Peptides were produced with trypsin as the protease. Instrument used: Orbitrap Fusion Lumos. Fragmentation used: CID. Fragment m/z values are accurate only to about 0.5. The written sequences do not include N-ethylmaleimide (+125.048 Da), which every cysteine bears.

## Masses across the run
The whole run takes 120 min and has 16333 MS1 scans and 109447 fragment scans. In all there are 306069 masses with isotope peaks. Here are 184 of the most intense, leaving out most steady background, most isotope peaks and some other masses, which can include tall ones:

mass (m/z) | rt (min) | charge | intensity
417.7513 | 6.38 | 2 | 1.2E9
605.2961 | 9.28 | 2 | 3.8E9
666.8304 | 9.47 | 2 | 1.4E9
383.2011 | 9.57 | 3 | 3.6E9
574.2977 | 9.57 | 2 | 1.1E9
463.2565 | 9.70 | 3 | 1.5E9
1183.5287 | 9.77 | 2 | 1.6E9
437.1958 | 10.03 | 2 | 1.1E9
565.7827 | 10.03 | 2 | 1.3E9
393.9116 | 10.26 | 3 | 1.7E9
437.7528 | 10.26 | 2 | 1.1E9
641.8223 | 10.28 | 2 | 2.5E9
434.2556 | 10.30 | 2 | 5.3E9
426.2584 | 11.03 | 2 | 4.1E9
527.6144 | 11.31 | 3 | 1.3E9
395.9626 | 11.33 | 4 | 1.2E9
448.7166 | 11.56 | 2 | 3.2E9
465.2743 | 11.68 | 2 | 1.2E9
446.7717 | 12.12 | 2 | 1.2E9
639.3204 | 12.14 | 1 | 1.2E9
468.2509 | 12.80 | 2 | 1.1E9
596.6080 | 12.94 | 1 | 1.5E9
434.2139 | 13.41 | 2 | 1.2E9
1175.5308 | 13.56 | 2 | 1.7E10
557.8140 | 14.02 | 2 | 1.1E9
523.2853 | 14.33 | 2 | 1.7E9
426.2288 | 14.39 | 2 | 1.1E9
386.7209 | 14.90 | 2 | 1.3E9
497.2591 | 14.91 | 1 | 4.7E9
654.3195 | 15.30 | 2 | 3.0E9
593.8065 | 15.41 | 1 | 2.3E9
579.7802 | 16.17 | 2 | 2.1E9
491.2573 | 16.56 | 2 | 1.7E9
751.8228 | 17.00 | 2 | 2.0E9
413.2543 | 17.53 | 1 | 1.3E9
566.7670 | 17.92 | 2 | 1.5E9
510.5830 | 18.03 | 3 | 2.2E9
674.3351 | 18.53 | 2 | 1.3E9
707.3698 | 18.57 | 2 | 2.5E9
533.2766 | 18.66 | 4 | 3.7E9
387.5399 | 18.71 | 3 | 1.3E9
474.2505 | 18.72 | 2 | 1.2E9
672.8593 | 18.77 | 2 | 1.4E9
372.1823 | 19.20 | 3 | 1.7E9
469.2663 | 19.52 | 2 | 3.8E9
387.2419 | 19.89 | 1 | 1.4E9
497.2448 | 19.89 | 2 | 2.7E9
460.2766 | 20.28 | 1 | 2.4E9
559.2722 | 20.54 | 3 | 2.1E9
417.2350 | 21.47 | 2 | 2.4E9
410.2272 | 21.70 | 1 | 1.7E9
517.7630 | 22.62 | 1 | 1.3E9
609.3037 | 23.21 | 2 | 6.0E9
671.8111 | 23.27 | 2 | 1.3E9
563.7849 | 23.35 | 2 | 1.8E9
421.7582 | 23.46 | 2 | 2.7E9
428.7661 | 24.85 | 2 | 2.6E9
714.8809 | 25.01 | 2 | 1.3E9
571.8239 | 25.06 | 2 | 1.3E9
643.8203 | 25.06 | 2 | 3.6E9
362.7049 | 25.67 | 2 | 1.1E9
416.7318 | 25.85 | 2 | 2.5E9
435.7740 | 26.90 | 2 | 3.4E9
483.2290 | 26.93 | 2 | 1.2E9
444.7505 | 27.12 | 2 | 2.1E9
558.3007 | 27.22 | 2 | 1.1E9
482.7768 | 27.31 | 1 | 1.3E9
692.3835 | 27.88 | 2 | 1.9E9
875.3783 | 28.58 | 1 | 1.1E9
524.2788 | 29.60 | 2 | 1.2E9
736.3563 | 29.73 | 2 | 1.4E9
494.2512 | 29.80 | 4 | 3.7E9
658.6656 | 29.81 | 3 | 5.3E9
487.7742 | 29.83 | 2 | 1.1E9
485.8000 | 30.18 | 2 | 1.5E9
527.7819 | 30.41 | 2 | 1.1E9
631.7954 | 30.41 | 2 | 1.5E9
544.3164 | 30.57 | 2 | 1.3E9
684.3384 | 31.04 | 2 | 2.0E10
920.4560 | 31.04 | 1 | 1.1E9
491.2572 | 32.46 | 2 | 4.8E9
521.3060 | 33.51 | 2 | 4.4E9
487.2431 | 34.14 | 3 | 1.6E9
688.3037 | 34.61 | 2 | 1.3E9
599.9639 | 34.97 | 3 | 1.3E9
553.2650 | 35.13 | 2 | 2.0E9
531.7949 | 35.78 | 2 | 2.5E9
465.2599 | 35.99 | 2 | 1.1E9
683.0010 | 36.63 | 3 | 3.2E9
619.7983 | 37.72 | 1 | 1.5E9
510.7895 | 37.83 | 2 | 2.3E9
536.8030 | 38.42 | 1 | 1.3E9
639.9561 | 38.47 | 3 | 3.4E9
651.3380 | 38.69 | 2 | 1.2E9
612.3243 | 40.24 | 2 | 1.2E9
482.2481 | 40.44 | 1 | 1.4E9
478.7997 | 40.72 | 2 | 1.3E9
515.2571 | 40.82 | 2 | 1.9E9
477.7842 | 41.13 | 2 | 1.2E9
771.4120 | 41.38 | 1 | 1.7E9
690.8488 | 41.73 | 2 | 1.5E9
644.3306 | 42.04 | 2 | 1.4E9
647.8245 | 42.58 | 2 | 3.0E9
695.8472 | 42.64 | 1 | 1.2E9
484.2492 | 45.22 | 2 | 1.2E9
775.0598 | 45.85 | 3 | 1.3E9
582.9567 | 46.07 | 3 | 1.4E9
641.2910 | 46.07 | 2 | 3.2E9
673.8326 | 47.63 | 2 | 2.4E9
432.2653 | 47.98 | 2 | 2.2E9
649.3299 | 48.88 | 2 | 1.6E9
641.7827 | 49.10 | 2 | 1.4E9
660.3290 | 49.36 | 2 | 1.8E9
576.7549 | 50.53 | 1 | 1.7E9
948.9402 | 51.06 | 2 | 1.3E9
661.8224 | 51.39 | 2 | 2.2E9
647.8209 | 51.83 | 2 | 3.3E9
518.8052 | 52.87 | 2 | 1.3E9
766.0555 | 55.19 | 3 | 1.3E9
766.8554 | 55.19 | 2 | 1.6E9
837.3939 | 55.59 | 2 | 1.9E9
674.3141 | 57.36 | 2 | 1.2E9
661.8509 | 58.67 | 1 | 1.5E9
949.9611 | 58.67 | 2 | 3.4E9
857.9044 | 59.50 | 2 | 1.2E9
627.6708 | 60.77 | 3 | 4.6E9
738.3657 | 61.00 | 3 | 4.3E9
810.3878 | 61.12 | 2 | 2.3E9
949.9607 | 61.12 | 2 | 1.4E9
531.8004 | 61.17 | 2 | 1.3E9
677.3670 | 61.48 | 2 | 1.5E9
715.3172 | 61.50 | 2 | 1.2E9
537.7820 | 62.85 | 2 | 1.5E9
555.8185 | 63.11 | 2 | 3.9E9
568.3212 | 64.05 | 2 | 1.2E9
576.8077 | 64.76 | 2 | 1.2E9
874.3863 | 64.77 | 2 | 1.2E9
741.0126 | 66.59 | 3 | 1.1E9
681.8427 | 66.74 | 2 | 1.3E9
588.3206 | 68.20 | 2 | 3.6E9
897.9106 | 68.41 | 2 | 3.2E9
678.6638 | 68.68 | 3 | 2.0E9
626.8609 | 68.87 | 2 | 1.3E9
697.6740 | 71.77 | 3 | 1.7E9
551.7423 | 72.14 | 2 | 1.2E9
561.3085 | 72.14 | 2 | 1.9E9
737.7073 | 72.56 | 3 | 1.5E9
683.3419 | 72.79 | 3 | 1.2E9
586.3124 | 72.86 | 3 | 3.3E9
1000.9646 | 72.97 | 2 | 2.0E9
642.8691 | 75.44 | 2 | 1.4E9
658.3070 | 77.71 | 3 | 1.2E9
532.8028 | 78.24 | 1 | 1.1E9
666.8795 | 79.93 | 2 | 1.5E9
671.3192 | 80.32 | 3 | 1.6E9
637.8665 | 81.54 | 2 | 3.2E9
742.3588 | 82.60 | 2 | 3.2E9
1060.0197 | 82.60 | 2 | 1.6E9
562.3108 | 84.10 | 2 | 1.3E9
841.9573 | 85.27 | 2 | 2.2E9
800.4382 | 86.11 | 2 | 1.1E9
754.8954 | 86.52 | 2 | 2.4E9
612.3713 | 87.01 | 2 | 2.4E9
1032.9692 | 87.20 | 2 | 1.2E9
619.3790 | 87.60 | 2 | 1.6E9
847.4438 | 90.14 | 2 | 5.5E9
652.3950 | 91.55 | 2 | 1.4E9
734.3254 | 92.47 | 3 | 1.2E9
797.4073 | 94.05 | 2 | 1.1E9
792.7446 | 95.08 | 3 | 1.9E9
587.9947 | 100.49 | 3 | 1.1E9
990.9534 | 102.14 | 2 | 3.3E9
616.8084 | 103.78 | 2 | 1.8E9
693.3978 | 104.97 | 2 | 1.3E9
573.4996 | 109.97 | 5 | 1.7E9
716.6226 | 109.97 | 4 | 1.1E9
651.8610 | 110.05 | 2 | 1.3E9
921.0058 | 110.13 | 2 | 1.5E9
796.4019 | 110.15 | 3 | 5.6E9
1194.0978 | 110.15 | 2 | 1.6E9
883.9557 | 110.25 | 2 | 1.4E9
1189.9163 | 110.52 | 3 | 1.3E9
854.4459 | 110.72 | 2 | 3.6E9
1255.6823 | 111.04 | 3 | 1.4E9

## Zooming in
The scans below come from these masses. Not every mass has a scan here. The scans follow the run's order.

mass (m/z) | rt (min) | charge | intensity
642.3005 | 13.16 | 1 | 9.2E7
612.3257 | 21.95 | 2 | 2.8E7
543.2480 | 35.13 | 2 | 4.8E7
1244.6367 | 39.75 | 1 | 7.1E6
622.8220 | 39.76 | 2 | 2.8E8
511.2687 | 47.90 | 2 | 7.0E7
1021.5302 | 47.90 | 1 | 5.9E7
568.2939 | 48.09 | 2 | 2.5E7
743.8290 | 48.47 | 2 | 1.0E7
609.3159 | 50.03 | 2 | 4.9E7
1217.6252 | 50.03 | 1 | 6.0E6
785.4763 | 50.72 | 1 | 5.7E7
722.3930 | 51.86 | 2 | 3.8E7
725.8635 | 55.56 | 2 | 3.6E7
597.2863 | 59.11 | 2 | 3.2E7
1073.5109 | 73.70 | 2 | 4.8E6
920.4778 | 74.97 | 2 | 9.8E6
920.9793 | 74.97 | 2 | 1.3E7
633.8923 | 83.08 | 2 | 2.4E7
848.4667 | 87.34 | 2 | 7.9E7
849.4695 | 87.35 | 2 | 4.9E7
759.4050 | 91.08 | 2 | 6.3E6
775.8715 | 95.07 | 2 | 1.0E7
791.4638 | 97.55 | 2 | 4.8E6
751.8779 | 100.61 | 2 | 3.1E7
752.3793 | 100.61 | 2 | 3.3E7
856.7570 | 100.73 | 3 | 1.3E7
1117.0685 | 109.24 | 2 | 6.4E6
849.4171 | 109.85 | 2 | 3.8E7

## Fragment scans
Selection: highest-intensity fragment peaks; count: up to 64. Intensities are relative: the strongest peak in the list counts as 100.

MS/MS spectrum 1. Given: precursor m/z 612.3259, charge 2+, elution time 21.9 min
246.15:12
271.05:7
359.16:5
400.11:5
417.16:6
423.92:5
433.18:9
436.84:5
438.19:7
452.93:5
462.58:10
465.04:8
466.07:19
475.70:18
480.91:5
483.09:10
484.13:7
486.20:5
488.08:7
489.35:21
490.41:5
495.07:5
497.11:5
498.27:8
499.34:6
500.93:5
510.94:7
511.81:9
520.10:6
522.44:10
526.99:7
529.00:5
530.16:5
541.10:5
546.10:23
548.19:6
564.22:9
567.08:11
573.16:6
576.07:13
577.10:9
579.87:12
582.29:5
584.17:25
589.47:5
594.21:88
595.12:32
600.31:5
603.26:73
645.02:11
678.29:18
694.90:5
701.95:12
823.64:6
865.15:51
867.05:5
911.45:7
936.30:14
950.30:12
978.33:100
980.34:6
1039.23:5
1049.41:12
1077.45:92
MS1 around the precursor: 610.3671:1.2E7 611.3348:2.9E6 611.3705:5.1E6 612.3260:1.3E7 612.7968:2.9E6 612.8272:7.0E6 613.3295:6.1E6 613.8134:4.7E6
Leading candidate: MREEVGYLVK - 0.98
Peak identities: 246.15 [y2] | 271.05 [b2-NH3] | 359.16 [y3] | 400.11 [b3-NH3] | 417.16 [b3] | 433.18 [b7^2+] | 522.44 [y4] | 529.00 [b4-NH3] | 546.10 [b4] | 603.26 [precursor-H2O^2+] | 645.02 [b5] | 678.29 [y6] | 701.95 [b6] | 865.15 [b7] | 936.30 [y8] | 978.33 [b8] | 1049.41 [a9] | 1077.45 [b9]

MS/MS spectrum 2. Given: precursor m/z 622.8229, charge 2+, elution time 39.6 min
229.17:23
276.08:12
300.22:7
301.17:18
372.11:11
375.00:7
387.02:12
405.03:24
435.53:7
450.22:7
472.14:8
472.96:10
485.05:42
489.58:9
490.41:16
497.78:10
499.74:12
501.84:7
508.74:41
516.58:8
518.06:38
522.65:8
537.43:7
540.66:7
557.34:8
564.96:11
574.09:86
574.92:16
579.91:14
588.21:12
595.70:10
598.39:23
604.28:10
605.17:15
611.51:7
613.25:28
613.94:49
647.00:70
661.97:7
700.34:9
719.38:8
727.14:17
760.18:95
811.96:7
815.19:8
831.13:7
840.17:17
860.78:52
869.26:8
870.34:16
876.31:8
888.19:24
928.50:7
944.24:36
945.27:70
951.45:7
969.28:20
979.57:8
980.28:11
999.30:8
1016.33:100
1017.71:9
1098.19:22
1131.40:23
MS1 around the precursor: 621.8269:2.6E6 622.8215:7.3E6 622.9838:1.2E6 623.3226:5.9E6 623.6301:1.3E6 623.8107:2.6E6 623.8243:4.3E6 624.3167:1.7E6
Leading candidate: IDAGQLELEEK - 0.99
Peak identities: 276.08 [y2] | 387.02 [y3-H2O] | 405.03 [y3] | 435.53 [y7-H2O^2+] | 472.96 [y8^2+] | 485.05 [b5] | 508.74 [y9^2+] | 518.06 [y4] | 613.94 [precursor-H2O^2+] | 647.00 [y5] | 727.14 [b7] | 760.18 [y6] | 840.17 [b8] | 888.19 [y7] | 945.27 [y8] | 969.28 [b9] | 999.30 [y9-NH3] | 1016.33 [y9] | 1098.19 [b10] | 1131.40 [y10]

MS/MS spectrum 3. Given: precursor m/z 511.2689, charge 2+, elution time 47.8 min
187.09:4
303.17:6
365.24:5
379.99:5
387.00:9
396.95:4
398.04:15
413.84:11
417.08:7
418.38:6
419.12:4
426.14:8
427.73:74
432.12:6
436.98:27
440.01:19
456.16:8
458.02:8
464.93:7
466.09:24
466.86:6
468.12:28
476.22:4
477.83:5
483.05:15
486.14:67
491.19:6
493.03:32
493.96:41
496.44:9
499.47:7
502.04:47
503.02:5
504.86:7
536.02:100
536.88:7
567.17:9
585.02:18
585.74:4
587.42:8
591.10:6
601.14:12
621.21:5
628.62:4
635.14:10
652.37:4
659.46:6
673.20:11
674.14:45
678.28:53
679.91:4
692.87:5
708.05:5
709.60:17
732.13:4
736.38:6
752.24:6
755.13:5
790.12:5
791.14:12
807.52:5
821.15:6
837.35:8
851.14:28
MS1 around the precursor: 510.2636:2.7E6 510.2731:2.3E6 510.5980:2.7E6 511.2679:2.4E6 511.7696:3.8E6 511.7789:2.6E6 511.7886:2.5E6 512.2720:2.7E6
Leading candidate: GITDVVFDR - 0.98
Peak identities: 387.00 [b4] | 426.14 [y7^2+] | 436.98 [y3] | 468.12 [b5-H2O] | 483.05 [y8^2+] | 486.14 [b5] | 502.04 [precursor-H2O^2+] | 536.02 [y4] | 536.88 [y4 13C] | 567.17 [b6-H2O] | 585.02 [b6] | 635.14 [y5] | 851.14 [y7]

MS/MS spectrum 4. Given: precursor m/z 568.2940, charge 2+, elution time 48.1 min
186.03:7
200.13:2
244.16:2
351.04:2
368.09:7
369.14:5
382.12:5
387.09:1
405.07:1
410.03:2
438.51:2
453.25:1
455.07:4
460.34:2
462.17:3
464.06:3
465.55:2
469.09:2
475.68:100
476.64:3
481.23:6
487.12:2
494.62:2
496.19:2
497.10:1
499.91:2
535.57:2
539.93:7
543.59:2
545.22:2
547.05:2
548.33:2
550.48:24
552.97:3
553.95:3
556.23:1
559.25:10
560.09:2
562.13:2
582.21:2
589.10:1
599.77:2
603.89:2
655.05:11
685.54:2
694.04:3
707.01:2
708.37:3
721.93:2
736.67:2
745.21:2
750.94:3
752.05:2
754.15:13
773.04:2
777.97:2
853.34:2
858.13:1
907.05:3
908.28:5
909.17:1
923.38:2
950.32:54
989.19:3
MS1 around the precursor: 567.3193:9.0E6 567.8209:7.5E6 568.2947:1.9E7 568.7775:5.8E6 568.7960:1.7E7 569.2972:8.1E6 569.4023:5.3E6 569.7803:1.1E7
Leading candidate: ANPVVTFEMK - 0.99
Peak identities: 186.03 [b2] | 382.12 [b4] | 464.06 [b5-NH3] | 475.68 [y8^2+] | 481.23 [b5] | 559.25 [precursor-H2O^2+] | 655.05 [y5] | 754.15 [y6] | 853.34 [y7] | 950.32 [y8] | 989.19 [b9]

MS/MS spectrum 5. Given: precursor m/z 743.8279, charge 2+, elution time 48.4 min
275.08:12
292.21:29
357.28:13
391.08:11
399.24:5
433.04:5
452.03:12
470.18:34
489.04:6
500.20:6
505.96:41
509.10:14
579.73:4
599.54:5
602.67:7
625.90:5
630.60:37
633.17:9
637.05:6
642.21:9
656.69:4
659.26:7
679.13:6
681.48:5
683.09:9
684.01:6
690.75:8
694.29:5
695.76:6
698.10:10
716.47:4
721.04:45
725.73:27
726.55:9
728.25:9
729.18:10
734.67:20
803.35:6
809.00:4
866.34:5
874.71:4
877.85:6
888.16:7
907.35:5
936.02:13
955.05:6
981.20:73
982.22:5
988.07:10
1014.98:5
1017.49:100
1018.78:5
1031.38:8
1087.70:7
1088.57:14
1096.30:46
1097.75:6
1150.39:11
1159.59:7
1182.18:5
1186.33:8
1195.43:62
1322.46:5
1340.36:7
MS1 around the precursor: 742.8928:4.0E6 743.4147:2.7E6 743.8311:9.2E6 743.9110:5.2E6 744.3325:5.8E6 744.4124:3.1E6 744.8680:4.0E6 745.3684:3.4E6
Leading candidate: no reliable match

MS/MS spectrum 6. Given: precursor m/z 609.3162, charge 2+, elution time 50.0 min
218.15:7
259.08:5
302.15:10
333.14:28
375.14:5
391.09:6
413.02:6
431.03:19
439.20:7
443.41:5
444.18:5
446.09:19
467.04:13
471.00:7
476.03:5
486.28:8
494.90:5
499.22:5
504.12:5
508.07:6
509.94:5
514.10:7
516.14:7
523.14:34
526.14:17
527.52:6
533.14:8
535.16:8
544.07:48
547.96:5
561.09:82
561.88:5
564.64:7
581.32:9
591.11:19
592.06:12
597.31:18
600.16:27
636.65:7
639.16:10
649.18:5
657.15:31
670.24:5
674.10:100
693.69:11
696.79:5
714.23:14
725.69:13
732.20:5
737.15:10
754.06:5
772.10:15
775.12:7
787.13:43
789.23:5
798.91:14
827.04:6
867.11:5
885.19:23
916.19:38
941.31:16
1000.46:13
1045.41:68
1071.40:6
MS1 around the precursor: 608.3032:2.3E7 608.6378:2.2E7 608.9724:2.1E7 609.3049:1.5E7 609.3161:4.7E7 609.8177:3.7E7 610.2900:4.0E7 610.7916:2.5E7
Leading candidate: TAEELIDIDAK - 0.99
Peak identities: 218.15 [y2] | 302.15 [b3] | 333.14 [y3] | 413.02 [b4-H2O] | 431.03 [b4] | 446.09 [y4] | 516.14 [a5] | 523.14 [y9^2+] | 526.14 [b5-H2O] | 544.07 [b5] | 561.09 [y5] | 600.16 [precursor-H2O^2+] | 639.16 [b6-H2O] | 657.15 [b6] | 674.10 [y6] | 754.06 [b7-H2O] | 772.10 [b7] | 787.13 [y7] | 885.19 [b8] | 916.19 [y8] | 1000.46 [b9] | 1045.41 [y9] | 1071.40 [b10]

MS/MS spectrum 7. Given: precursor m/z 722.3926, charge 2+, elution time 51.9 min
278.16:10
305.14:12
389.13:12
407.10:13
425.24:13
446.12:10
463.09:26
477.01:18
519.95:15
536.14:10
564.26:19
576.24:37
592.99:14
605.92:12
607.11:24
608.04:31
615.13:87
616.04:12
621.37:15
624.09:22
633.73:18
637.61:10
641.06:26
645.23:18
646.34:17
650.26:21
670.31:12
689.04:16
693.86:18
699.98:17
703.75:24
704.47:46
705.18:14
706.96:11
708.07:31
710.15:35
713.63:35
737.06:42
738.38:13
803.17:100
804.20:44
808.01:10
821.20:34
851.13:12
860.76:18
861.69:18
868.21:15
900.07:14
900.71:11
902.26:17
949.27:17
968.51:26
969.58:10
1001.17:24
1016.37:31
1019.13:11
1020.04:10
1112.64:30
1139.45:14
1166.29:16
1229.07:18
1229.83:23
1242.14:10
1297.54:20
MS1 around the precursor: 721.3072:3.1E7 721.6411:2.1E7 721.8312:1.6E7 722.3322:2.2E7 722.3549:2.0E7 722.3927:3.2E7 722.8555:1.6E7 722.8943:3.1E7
Leading candidate: LDAQNVNILGTSAK - 0.99
Peak identities: 305.14 [y3] | 389.13 [y4-NH3] | 446.12 [y5-NH3] | 463.09 [y5] | 576.24 [y6] | 608.04 [y12^2+] | 624.09 [b6-NH3] | 641.06 [b6] | 713.63 [precursor-H2O^2+] | 803.17 [y8] | 804.20 [y8 13C] | 868.21 [b8] | 902.26 [y9] | 1016.37 [y10] | 1139.45 [b11] | 1297.54 [b13]

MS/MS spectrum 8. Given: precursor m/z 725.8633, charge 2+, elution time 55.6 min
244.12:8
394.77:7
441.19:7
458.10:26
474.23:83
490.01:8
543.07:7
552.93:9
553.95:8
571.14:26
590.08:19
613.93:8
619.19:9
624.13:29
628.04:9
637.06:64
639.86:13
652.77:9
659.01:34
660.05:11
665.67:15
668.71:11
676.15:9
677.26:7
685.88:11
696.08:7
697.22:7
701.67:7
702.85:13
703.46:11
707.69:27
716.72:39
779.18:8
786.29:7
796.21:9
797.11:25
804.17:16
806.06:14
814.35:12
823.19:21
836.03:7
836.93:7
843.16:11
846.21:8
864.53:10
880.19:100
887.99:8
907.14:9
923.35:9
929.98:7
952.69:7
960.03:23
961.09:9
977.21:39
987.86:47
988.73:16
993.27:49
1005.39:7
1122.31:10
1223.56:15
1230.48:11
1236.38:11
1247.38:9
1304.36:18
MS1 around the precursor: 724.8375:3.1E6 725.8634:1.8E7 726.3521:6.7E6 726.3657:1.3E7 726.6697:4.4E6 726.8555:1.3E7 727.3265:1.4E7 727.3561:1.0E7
Leading candidate: ITNELGWYPETK - 0.99
Peak identities: 458.10 [b4] | 474.23 [y4] | 543.07 [a5] | 571.14 [b5] | 619.19 [y5-H2O or y10^2+] | 628.04 [b6] | 637.06 [y5] | 716.72 [precursor-H2O^2+] | 786.29 [a7] | 796.21 [b7-H2O] | 797.11 [b7-NH3] | 814.35 [b7] | 823.19 [y6] | 880.19 [y7] | 977.21 [b8] | 993.27 [y8] | 1122.31 [y9] | 1236.38 [y10] | 1304.36 [b11]

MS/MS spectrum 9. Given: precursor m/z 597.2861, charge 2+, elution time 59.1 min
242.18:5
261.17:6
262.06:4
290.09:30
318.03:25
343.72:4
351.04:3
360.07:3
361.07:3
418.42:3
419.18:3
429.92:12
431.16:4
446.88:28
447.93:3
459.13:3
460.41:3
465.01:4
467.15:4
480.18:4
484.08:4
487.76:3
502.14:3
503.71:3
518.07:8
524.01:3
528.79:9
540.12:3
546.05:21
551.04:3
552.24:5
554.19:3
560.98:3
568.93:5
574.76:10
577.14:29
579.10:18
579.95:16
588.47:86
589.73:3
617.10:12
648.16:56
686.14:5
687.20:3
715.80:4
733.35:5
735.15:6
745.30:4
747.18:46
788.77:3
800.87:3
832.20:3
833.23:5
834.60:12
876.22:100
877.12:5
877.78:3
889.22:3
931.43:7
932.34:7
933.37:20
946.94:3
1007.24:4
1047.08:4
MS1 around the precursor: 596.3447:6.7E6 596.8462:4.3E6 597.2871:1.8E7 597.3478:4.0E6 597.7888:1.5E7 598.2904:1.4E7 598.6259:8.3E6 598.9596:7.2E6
Leading candidate: WMEVAPEGFK - 0.99
Peak identities: 290.09 [a2] | 318.03 [b2] | 351.04 [y3] | 446.88 [b3] | 447.93 [b3 13C] | 480.18 [y4] | 518.07 [a4] | 546.05 [b4] | 577.14 [y5] | 588.47 [precursor-H2O^2+] | 617.10 [b5] | 648.16 [y6] | 686.14 [a6] | 747.18 [y7] | 876.22 [y8] | 877.12 [y8 13C] | 1007.24 [y9]

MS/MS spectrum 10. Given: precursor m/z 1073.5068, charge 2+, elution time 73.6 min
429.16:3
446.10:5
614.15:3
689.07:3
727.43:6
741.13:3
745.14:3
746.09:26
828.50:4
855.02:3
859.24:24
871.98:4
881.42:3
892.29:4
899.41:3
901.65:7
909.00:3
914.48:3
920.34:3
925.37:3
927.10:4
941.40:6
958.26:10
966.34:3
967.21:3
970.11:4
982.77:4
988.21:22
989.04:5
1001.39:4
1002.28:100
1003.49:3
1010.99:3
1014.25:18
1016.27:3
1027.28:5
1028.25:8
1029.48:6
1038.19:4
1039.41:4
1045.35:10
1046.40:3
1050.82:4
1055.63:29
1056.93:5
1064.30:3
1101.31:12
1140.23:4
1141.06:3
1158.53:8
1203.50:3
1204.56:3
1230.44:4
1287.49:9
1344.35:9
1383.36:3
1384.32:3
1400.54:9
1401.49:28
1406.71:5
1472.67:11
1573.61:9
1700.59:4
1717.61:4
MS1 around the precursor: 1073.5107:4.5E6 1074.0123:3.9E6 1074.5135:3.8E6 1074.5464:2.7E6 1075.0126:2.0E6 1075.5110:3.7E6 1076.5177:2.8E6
Leading candidate: LVMTQTAGNEIELGNEACK - 0.99
Peak identities: 429.16 [y3-NH3] | 446.10 [y3] | 689.07 [y5] | 745.14 [b7] | 746.09 [y6] | 859.24 [y7] | 899.41 [b9-NH3] | 958.26 [y17-H2O^2+] | 988.21 [y8] | 989.04 [y8 13C] | 1027.28 [b10-H2O] | 1028.25 [b10-NH3] | 1045.35 [b10] | 1046.40 [b10 13C] | 1101.31 [y9] | 1158.53 [b11] | 1230.44 [y10] | 1287.49 [b12] | 1344.35 [y11] | 1400.54 [b13] | 1401.49 [y12] | 1472.67 [y13] | 1573.61 [y14] | 1700.59 [b16]

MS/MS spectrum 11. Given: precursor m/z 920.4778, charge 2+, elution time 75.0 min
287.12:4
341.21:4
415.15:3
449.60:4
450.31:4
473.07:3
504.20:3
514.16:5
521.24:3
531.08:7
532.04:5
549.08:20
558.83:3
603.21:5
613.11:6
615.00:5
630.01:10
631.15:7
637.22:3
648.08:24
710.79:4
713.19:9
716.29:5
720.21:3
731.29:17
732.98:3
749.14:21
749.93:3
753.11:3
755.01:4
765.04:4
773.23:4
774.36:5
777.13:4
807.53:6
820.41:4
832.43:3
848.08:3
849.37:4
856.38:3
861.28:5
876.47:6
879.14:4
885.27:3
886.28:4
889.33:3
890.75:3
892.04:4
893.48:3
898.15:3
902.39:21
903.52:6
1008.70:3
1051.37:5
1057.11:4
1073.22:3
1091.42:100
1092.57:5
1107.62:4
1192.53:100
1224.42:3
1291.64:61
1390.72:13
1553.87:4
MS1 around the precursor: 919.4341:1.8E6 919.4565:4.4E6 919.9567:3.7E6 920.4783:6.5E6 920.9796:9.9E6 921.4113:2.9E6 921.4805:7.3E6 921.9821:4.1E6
Leading candidate: TGQYVVTPDNGTLTFVK - 0.90
Peak identities: 287.12 [b3] | 521.24 [a5] | 531.08 [b5-H2O] | 549.08 [b5] | 630.01 [b6-H2O] | 648.08 [b6] | 731.29 [b7-H2O] | 749.14 [b7] | 1091.42 [y10] | 1092.57 [y10 13C] | 1192.53 [y11] | 1291.64 [y12] | 1390.72 [y13] | 1553.87 [y14]

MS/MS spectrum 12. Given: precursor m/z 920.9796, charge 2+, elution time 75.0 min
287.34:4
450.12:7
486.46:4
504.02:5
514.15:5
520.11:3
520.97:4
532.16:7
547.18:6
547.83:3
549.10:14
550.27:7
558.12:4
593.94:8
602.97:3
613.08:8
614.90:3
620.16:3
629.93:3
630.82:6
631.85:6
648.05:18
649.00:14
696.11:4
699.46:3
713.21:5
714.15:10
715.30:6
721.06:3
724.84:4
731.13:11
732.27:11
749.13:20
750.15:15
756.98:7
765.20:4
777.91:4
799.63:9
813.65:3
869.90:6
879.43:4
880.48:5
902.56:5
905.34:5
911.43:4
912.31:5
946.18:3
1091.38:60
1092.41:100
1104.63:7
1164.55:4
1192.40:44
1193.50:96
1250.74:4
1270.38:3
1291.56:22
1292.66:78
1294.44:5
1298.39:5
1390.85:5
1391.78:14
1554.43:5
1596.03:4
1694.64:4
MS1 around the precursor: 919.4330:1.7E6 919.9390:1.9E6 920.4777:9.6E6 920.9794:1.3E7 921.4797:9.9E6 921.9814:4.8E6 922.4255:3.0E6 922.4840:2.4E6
Against scan 11, this peptide measures about 1.00 Da heavier. The peaks in common include that scan's b5, b6 and b7.
Leading candidate: TGQYVVTPDN[+0.9840]GTLTFVK - 0.55; TGQYVVTPDNGTLTFVK picked at isotope +1 - 0.35
A deamidated peptide is hard to tell from a heavier isotope of the unmodified one.
Peak identities, assuming the first: 450.12 [b4] | 532.16 [b5-NH3] | 549.10 [b5] | 620.16 [a6] | 648.05 [b6] | 731.13 [b7-H2O] | 749.13 [b7] | 765.20 [y7] | 777.91 [y14^2+] | 880.48 [y8] | 1092.41 [y10] | 1193.50 [y11] | 1292.66 [y12] | 1391.78 [y13] | 1694.64 [b16]

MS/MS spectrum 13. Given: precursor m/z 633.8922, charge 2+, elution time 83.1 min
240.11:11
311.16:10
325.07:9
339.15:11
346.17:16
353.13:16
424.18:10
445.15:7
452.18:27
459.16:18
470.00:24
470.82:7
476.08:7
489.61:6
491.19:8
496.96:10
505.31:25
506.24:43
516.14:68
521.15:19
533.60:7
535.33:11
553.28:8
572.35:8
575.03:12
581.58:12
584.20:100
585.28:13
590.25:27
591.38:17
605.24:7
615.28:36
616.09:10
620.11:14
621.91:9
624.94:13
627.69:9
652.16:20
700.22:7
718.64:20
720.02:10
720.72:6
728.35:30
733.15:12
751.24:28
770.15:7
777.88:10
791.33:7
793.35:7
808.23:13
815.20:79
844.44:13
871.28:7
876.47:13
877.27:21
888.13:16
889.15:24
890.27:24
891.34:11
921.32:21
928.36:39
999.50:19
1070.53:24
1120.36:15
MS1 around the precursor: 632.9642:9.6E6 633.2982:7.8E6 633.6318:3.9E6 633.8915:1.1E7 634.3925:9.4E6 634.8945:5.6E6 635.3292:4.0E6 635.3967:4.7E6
Leading candidate: VPAALSLVGLAQK - 0.99
Peak identities: 240.11 [a3] | 311.16 [a4] | 339.15 [b4] | 346.17 [y3] | 424.18 [a5] | 452.18 [b5] | 459.16 [y4] | 516.14 [y5] | 521.15 [b6-H2O] | 584.20 [y12^2+] | 615.28 [y6] | 616.09 [y6 13C] | 624.94 [precursor-H2O^2+] | 652.16 [b7] | 728.35 [y7] | 751.24 [b8] | 791.33 [b9-NH3] | 808.23 [b9] | 815.20 [y8] | 921.32 [b10] | 928.36 [y9] | 999.50 [y10] | 1070.53 [y11]

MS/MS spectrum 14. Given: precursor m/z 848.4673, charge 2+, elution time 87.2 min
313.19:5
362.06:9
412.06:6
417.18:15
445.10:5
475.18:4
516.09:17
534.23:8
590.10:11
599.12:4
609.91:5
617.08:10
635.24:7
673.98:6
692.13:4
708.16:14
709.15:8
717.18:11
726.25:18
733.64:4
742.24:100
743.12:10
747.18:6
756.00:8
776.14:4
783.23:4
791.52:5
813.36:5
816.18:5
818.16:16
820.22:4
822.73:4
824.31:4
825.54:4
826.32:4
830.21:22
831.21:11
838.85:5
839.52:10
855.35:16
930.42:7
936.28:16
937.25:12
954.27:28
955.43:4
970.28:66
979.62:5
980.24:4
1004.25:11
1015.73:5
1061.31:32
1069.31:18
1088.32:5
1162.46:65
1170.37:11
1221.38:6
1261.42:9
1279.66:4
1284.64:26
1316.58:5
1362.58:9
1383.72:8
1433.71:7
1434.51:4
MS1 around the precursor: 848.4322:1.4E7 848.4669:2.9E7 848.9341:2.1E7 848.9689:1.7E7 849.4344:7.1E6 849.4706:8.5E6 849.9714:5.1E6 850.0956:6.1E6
Leading candidate: IAQVNTVDIPEVLER - 0.99
Peak identities: 313.19 [b3] | 412.06 [b4] | 417.18 [y3] | 516.09 [y4] | 599.12 [a6] | 692.13 [y12^2+] | 708.16 [b7-H2O] | 709.15 [b7-H2O 13C] | 726.25 [b7] | 742.24 [y6] | 743.12 [y6 13C] | 813.36 [a8] | 824.31 [b8-NH3] | 839.52 [precursor-H2O^2+] | 855.35 [y7] | 936.28 [b9-H2O] | 937.25 [b9-H2O 13C] | 954.27 [b9] | 955.43 [b9 13C] | 970.28 [y8] | 1069.31 [y9] | 1162.46 [b11-H2O] | 1170.37 [y10] | 1261.42 [b12-H2O] | 1279.66 [b12] | 1284.64 [y11] | 1383.72 [y12]

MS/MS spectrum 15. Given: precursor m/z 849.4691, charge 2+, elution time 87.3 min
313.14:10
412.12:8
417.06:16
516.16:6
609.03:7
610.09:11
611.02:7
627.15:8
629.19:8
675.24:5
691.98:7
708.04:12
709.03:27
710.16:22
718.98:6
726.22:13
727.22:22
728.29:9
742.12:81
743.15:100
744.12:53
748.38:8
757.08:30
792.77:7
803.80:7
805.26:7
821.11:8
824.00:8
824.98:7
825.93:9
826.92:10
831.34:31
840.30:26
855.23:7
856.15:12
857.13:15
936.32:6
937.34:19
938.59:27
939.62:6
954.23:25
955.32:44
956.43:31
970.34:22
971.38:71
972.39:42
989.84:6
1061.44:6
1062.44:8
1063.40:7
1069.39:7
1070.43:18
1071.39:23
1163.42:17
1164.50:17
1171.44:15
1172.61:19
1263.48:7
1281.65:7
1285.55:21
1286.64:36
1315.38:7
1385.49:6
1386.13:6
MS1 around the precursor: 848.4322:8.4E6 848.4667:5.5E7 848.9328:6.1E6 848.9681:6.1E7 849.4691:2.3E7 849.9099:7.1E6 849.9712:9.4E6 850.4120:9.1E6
Leading candidate: IAQVN[+0.9840]TVDIPEVLER picked at isotope +1 - 0.45; IAQVNTVDIPEVLER picked at isotope +2 - 0.40
A deamidated peptide is hard to tell from a heavier isotope of the unmodified one.
Peak identities, assuming the first: 313.14 [b3] | 412.12 [b4] | 417.06 [y3] | 516.16 [y4] | 610.09 [b6-H2O] | 627.15 [y5-H2O] | 727.22 [b7] | 728.29 [b7 13C] | 742.12 [y6] | 757.08 [y13^2+] | 855.23 [y7] | 937.34 [b9-H2O] | 955.32 [b9] | 956.43 [b9 13C] | 970.34 [y8] | 1069.39 [y9] | 1163.42 [b11-H2O] | 1164.50 [b11-NH3] | 1263.48 [b12-NH3] | 1285.55 [y11]

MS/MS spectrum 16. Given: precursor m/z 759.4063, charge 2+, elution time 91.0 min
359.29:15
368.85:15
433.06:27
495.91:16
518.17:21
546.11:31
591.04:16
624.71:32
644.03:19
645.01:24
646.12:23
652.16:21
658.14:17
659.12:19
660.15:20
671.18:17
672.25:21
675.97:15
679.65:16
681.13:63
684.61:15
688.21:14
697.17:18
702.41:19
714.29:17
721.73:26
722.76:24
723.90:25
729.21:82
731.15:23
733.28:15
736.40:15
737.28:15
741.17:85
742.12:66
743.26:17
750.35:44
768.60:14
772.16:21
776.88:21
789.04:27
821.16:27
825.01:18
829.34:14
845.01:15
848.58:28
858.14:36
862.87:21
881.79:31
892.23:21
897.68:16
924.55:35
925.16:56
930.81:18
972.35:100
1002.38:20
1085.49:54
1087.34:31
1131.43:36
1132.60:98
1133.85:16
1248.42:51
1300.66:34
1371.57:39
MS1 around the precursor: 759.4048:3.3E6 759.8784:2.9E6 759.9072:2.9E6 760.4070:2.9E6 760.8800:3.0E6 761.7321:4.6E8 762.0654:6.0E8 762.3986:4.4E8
Leading candidate: GVIYLNEGCIIAK - 0.99
Peak identities: 433.06 [b4] | 518.17 [a5] | 546.11 [b5] | 624.71 [y10^2+] | 660.15 [b6] | 672.25 [y5] | 681.13 [y11^2+] | 729.21 [y6] | 750.35 [precursor-H2O^2+] | 772.16 [b7-NH3] | 858.14 [y7] | 972.35 [y8] | 1085.49 [y9] | 1248.42 [y10] | 1371.57 [b12]

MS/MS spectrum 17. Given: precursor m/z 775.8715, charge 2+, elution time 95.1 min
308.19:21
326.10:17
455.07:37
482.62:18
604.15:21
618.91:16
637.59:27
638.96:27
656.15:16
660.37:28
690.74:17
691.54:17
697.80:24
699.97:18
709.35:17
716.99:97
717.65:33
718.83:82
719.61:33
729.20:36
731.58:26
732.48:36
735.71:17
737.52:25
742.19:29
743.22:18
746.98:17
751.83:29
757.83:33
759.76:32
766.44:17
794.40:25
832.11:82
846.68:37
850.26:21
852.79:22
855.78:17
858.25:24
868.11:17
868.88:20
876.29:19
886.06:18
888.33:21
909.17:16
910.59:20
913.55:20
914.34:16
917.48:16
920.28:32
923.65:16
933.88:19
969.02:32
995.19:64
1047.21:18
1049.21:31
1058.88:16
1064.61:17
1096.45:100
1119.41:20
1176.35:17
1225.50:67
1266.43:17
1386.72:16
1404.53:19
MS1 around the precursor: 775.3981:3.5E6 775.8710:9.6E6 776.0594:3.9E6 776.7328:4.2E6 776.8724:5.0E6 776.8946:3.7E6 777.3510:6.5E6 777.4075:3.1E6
Leading candidate: DPIETYIDGDWVK - 0.99
Peak identities: 308.19 [b3-H2O] | 326.10 [b3] | 455.07 [b4] | 604.15 [y5] | 832.11 [y7] | 995.19 [y8] | 1096.45 [y9] | 1119.41 [b10] | 1225.50 [y10] | 1404.53 [b12]

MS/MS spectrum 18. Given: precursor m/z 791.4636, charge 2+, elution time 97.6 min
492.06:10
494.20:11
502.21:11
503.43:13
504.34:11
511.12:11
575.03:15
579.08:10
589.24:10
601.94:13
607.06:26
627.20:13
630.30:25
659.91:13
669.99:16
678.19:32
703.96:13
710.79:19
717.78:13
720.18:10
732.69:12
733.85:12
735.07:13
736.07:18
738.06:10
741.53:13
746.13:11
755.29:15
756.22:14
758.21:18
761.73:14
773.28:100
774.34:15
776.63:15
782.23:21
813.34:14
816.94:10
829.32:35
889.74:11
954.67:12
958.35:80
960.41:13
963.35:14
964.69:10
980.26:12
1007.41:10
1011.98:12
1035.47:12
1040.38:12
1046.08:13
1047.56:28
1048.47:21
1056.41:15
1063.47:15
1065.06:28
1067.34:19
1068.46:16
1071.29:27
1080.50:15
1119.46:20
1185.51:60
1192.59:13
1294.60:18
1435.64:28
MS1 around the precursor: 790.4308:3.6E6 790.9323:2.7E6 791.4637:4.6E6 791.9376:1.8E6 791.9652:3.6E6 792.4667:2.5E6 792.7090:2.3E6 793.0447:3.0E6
Leading candidate: LLGLNIEAQQELIK - 0.99
Peak identities: 494.20 [b5-NH3] | 502.21 [y4] | 511.12 [b5] | 630.30 [y5] | 678.19 [y12^2+] | 758.21 [y6] | 782.23 [precursor-H2O^2+] | 829.32 [y7] | 958.35 [y8] | 1063.47 [b10-NH3] | 1080.50 [b10] | 1185.51 [y10] | 1294.60 [a12] | 1435.64 [b13]

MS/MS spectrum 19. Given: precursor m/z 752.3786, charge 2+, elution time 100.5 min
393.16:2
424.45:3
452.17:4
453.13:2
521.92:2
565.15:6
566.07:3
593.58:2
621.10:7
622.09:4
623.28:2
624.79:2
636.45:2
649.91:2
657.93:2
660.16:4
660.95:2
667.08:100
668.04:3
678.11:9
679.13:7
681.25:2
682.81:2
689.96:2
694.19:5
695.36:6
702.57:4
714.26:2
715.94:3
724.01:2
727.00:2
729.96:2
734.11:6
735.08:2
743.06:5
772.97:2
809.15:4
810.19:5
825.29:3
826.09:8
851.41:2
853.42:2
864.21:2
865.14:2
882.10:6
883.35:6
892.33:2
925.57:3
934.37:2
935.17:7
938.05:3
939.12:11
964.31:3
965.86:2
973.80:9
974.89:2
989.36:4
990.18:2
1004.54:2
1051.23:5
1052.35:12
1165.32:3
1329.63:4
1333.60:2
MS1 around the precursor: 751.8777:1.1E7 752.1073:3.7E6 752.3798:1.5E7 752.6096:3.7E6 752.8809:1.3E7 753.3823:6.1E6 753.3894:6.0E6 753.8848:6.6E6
Leading candidate: VAPAIIEMGCFAR picked at isotope +1 - 0.99
Peak identities: 452.17 [b5] | 565.15 [b6] | 621.10 [y4] | 660.16 [y5-H2O] | 667.08 [y11^2+] | 678.11 [y5] | 694.19 [b7] | 809.15 [y6] | 825.29 [b8] | 1051.23 [y8]

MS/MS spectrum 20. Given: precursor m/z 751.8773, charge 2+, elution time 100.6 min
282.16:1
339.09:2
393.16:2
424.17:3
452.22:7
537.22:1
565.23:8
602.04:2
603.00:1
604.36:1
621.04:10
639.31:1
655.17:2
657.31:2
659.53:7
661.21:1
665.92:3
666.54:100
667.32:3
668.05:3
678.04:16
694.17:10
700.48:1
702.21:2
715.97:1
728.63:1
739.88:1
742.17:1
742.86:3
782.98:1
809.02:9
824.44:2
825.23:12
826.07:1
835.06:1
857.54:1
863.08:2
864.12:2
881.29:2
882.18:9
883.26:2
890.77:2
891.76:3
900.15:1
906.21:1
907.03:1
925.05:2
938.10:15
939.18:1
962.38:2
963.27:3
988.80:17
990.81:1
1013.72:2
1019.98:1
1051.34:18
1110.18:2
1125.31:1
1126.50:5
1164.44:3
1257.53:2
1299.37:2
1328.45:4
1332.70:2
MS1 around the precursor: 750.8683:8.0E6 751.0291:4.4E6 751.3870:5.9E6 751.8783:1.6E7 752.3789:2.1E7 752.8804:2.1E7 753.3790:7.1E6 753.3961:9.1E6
Leading candidate: VAPAIIEMGCFAR - 0.99
Peak identities: 393.16 [y3] | 424.17 [a5] | 452.22 [b5] | 565.23 [b6] | 621.04 [y4] | 666.54 [y11^2+] | 678.04 [y5] | 694.17 [b7] | 702.21 [y12^2+] | 742.86 [precursor-H2O^2+] | 809.02 [y6] | 825.23 [b8] | 826.07 [b8 13C] | 864.12 [b9-H2O] | 882.18 [b9] | 883.26 [b9 13C] | 938.10 [y7] | 939.18 [y7 13C] | 1051.34 [y8] | 1164.44 [y9] | 1257.53 [b11] | 1328.45 [b12]

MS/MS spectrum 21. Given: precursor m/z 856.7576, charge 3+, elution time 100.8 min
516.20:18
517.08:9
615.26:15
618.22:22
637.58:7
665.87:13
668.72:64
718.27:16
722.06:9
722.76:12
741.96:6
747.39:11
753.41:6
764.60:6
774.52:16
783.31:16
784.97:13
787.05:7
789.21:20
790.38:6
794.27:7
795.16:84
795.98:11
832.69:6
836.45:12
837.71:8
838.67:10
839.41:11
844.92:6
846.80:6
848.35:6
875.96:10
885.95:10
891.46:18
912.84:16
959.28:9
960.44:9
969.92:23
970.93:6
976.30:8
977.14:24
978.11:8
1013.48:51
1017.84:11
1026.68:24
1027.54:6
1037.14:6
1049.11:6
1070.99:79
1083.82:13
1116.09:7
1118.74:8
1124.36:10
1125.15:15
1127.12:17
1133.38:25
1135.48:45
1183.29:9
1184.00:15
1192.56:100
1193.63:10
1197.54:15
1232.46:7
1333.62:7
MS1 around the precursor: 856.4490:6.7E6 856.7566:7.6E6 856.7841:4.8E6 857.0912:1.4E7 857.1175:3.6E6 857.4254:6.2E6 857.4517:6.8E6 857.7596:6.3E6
Leading candidate: AINEDSNFEIVTPDHEDALGILR - 0.99
Peak identities: 618.22 [y11^2+] | 668.72 [y12^2+] | 718.27 [y13^2+] | 764.60 [b14-H2O^2+] | 839.41 [y15^2+] | 891.46 [b8] | 912.84 [y16^2+] | 969.92 [y17^2+] | 1013.48 [y18^2+] | 1070.99 [y19^2+] | 1133.38 [b10] | 1135.48 [y20^2+] | 1192.56 [y21^2+] | 1197.54 [b22^2+] | 1232.46 [b11] | 1333.62 [b12]

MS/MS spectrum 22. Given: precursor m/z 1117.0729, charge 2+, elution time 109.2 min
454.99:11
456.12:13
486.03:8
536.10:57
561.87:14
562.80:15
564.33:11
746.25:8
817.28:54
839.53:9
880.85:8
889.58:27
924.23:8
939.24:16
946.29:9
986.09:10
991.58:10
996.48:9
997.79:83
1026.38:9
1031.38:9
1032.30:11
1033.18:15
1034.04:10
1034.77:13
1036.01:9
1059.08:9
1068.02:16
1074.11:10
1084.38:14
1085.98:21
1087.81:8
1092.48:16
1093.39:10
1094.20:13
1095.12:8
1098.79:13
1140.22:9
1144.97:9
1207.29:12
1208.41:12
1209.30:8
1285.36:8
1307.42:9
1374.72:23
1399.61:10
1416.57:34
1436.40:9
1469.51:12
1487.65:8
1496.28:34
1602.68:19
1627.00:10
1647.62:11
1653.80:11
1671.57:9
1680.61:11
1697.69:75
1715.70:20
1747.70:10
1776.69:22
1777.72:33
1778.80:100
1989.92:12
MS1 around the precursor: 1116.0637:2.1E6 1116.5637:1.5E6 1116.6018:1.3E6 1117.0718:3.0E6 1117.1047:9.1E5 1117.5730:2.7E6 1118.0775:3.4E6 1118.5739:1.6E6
Leading candidate: YQLLIDLGNEQEPLAPEYK - 0.99
Peak identities: 536.10 [y4] | 746.25 [b6] | 817.28 [y7] | 946.29 [y8] | 1399.61 [b12-NH3] | 1416.57 [b12] | 1487.65 [y13] | 1602.68 [y14] | 1697.69 [b15] | 1715.70 [y15] | 1777.72 [b16-NH3]

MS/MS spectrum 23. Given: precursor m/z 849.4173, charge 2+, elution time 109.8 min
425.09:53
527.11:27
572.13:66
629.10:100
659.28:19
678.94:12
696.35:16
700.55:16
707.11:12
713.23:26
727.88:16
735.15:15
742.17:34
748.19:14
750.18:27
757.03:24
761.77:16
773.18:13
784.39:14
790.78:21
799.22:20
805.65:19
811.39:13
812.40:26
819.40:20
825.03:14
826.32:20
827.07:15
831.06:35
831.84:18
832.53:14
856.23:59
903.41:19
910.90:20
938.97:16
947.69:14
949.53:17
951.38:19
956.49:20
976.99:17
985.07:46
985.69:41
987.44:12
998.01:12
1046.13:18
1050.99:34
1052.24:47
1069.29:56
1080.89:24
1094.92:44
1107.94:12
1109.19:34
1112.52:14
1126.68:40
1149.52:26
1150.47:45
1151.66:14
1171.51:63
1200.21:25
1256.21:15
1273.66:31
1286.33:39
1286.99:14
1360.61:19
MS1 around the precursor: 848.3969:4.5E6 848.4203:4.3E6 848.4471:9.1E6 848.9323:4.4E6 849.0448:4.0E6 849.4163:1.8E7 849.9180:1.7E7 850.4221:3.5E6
Leading candidate: AINLDWENLGFSYR - 0.99
Peak identities: 425.09 [y3] | 527.11 [b5] | 572.13 [y4] | 629.10 [y5] | 713.23 [b6] | 742.17 [y6] | 856.23 [y7] | 956.49 [b8] | 985.07 [y8] | 1069.29 [b9] | 1171.51 [y9] | 1273.66 [b11] | 1286.33 [y10] | 1360.61 [b12]

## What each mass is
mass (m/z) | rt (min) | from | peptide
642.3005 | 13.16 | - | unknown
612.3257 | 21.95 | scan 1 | MREEVGYLVK
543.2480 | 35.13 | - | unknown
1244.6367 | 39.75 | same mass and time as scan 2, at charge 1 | IDAGQLELEEK
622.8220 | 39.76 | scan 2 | IDAGQLELEEK
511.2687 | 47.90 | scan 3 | GITDVVFDR
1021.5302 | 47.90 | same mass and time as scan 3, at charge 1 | GITDVVFDR
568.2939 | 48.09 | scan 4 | ANPVVTFEMK
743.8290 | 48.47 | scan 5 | unknown
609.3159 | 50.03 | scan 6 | TAEELIDIDAK
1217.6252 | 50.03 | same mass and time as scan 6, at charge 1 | TAEELIDIDAK
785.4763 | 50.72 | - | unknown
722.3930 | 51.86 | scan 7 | LDAQNVNILGTSAK
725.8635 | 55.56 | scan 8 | ITNELGWYPETK
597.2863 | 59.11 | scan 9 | WMEVAPEGFK
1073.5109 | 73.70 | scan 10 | LVMTQTAGNEIELGNEACK
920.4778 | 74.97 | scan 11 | TGQYVVTPDNGTLTFVK
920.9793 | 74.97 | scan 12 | TGQYVVTPDN[+0.9840]GTLTFVK (uncertain)
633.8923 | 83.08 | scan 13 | VPAALSLVGLAQK
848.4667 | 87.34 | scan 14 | IAQVNTVDIPEVLER
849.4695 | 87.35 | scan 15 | IAQVN[+0.9840]TVDIPEVLER picked at isotope +1 (uncertain)
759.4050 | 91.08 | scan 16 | GVIYLNEGCIIAK
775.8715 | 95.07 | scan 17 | DPIETYIDGDWVK
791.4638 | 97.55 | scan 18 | LLGLNIEAQQELIK
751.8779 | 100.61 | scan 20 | VAPAIIEMGCFAR
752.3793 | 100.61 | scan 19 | VAPAIIEMGCFAR picked at isotope +1
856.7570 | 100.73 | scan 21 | AINEDSNFEIVTPDHEDALGILR
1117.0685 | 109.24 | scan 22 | YQLLIDLGNEQEPLAPEYK
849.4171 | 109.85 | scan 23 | AINLDWENLGFSYR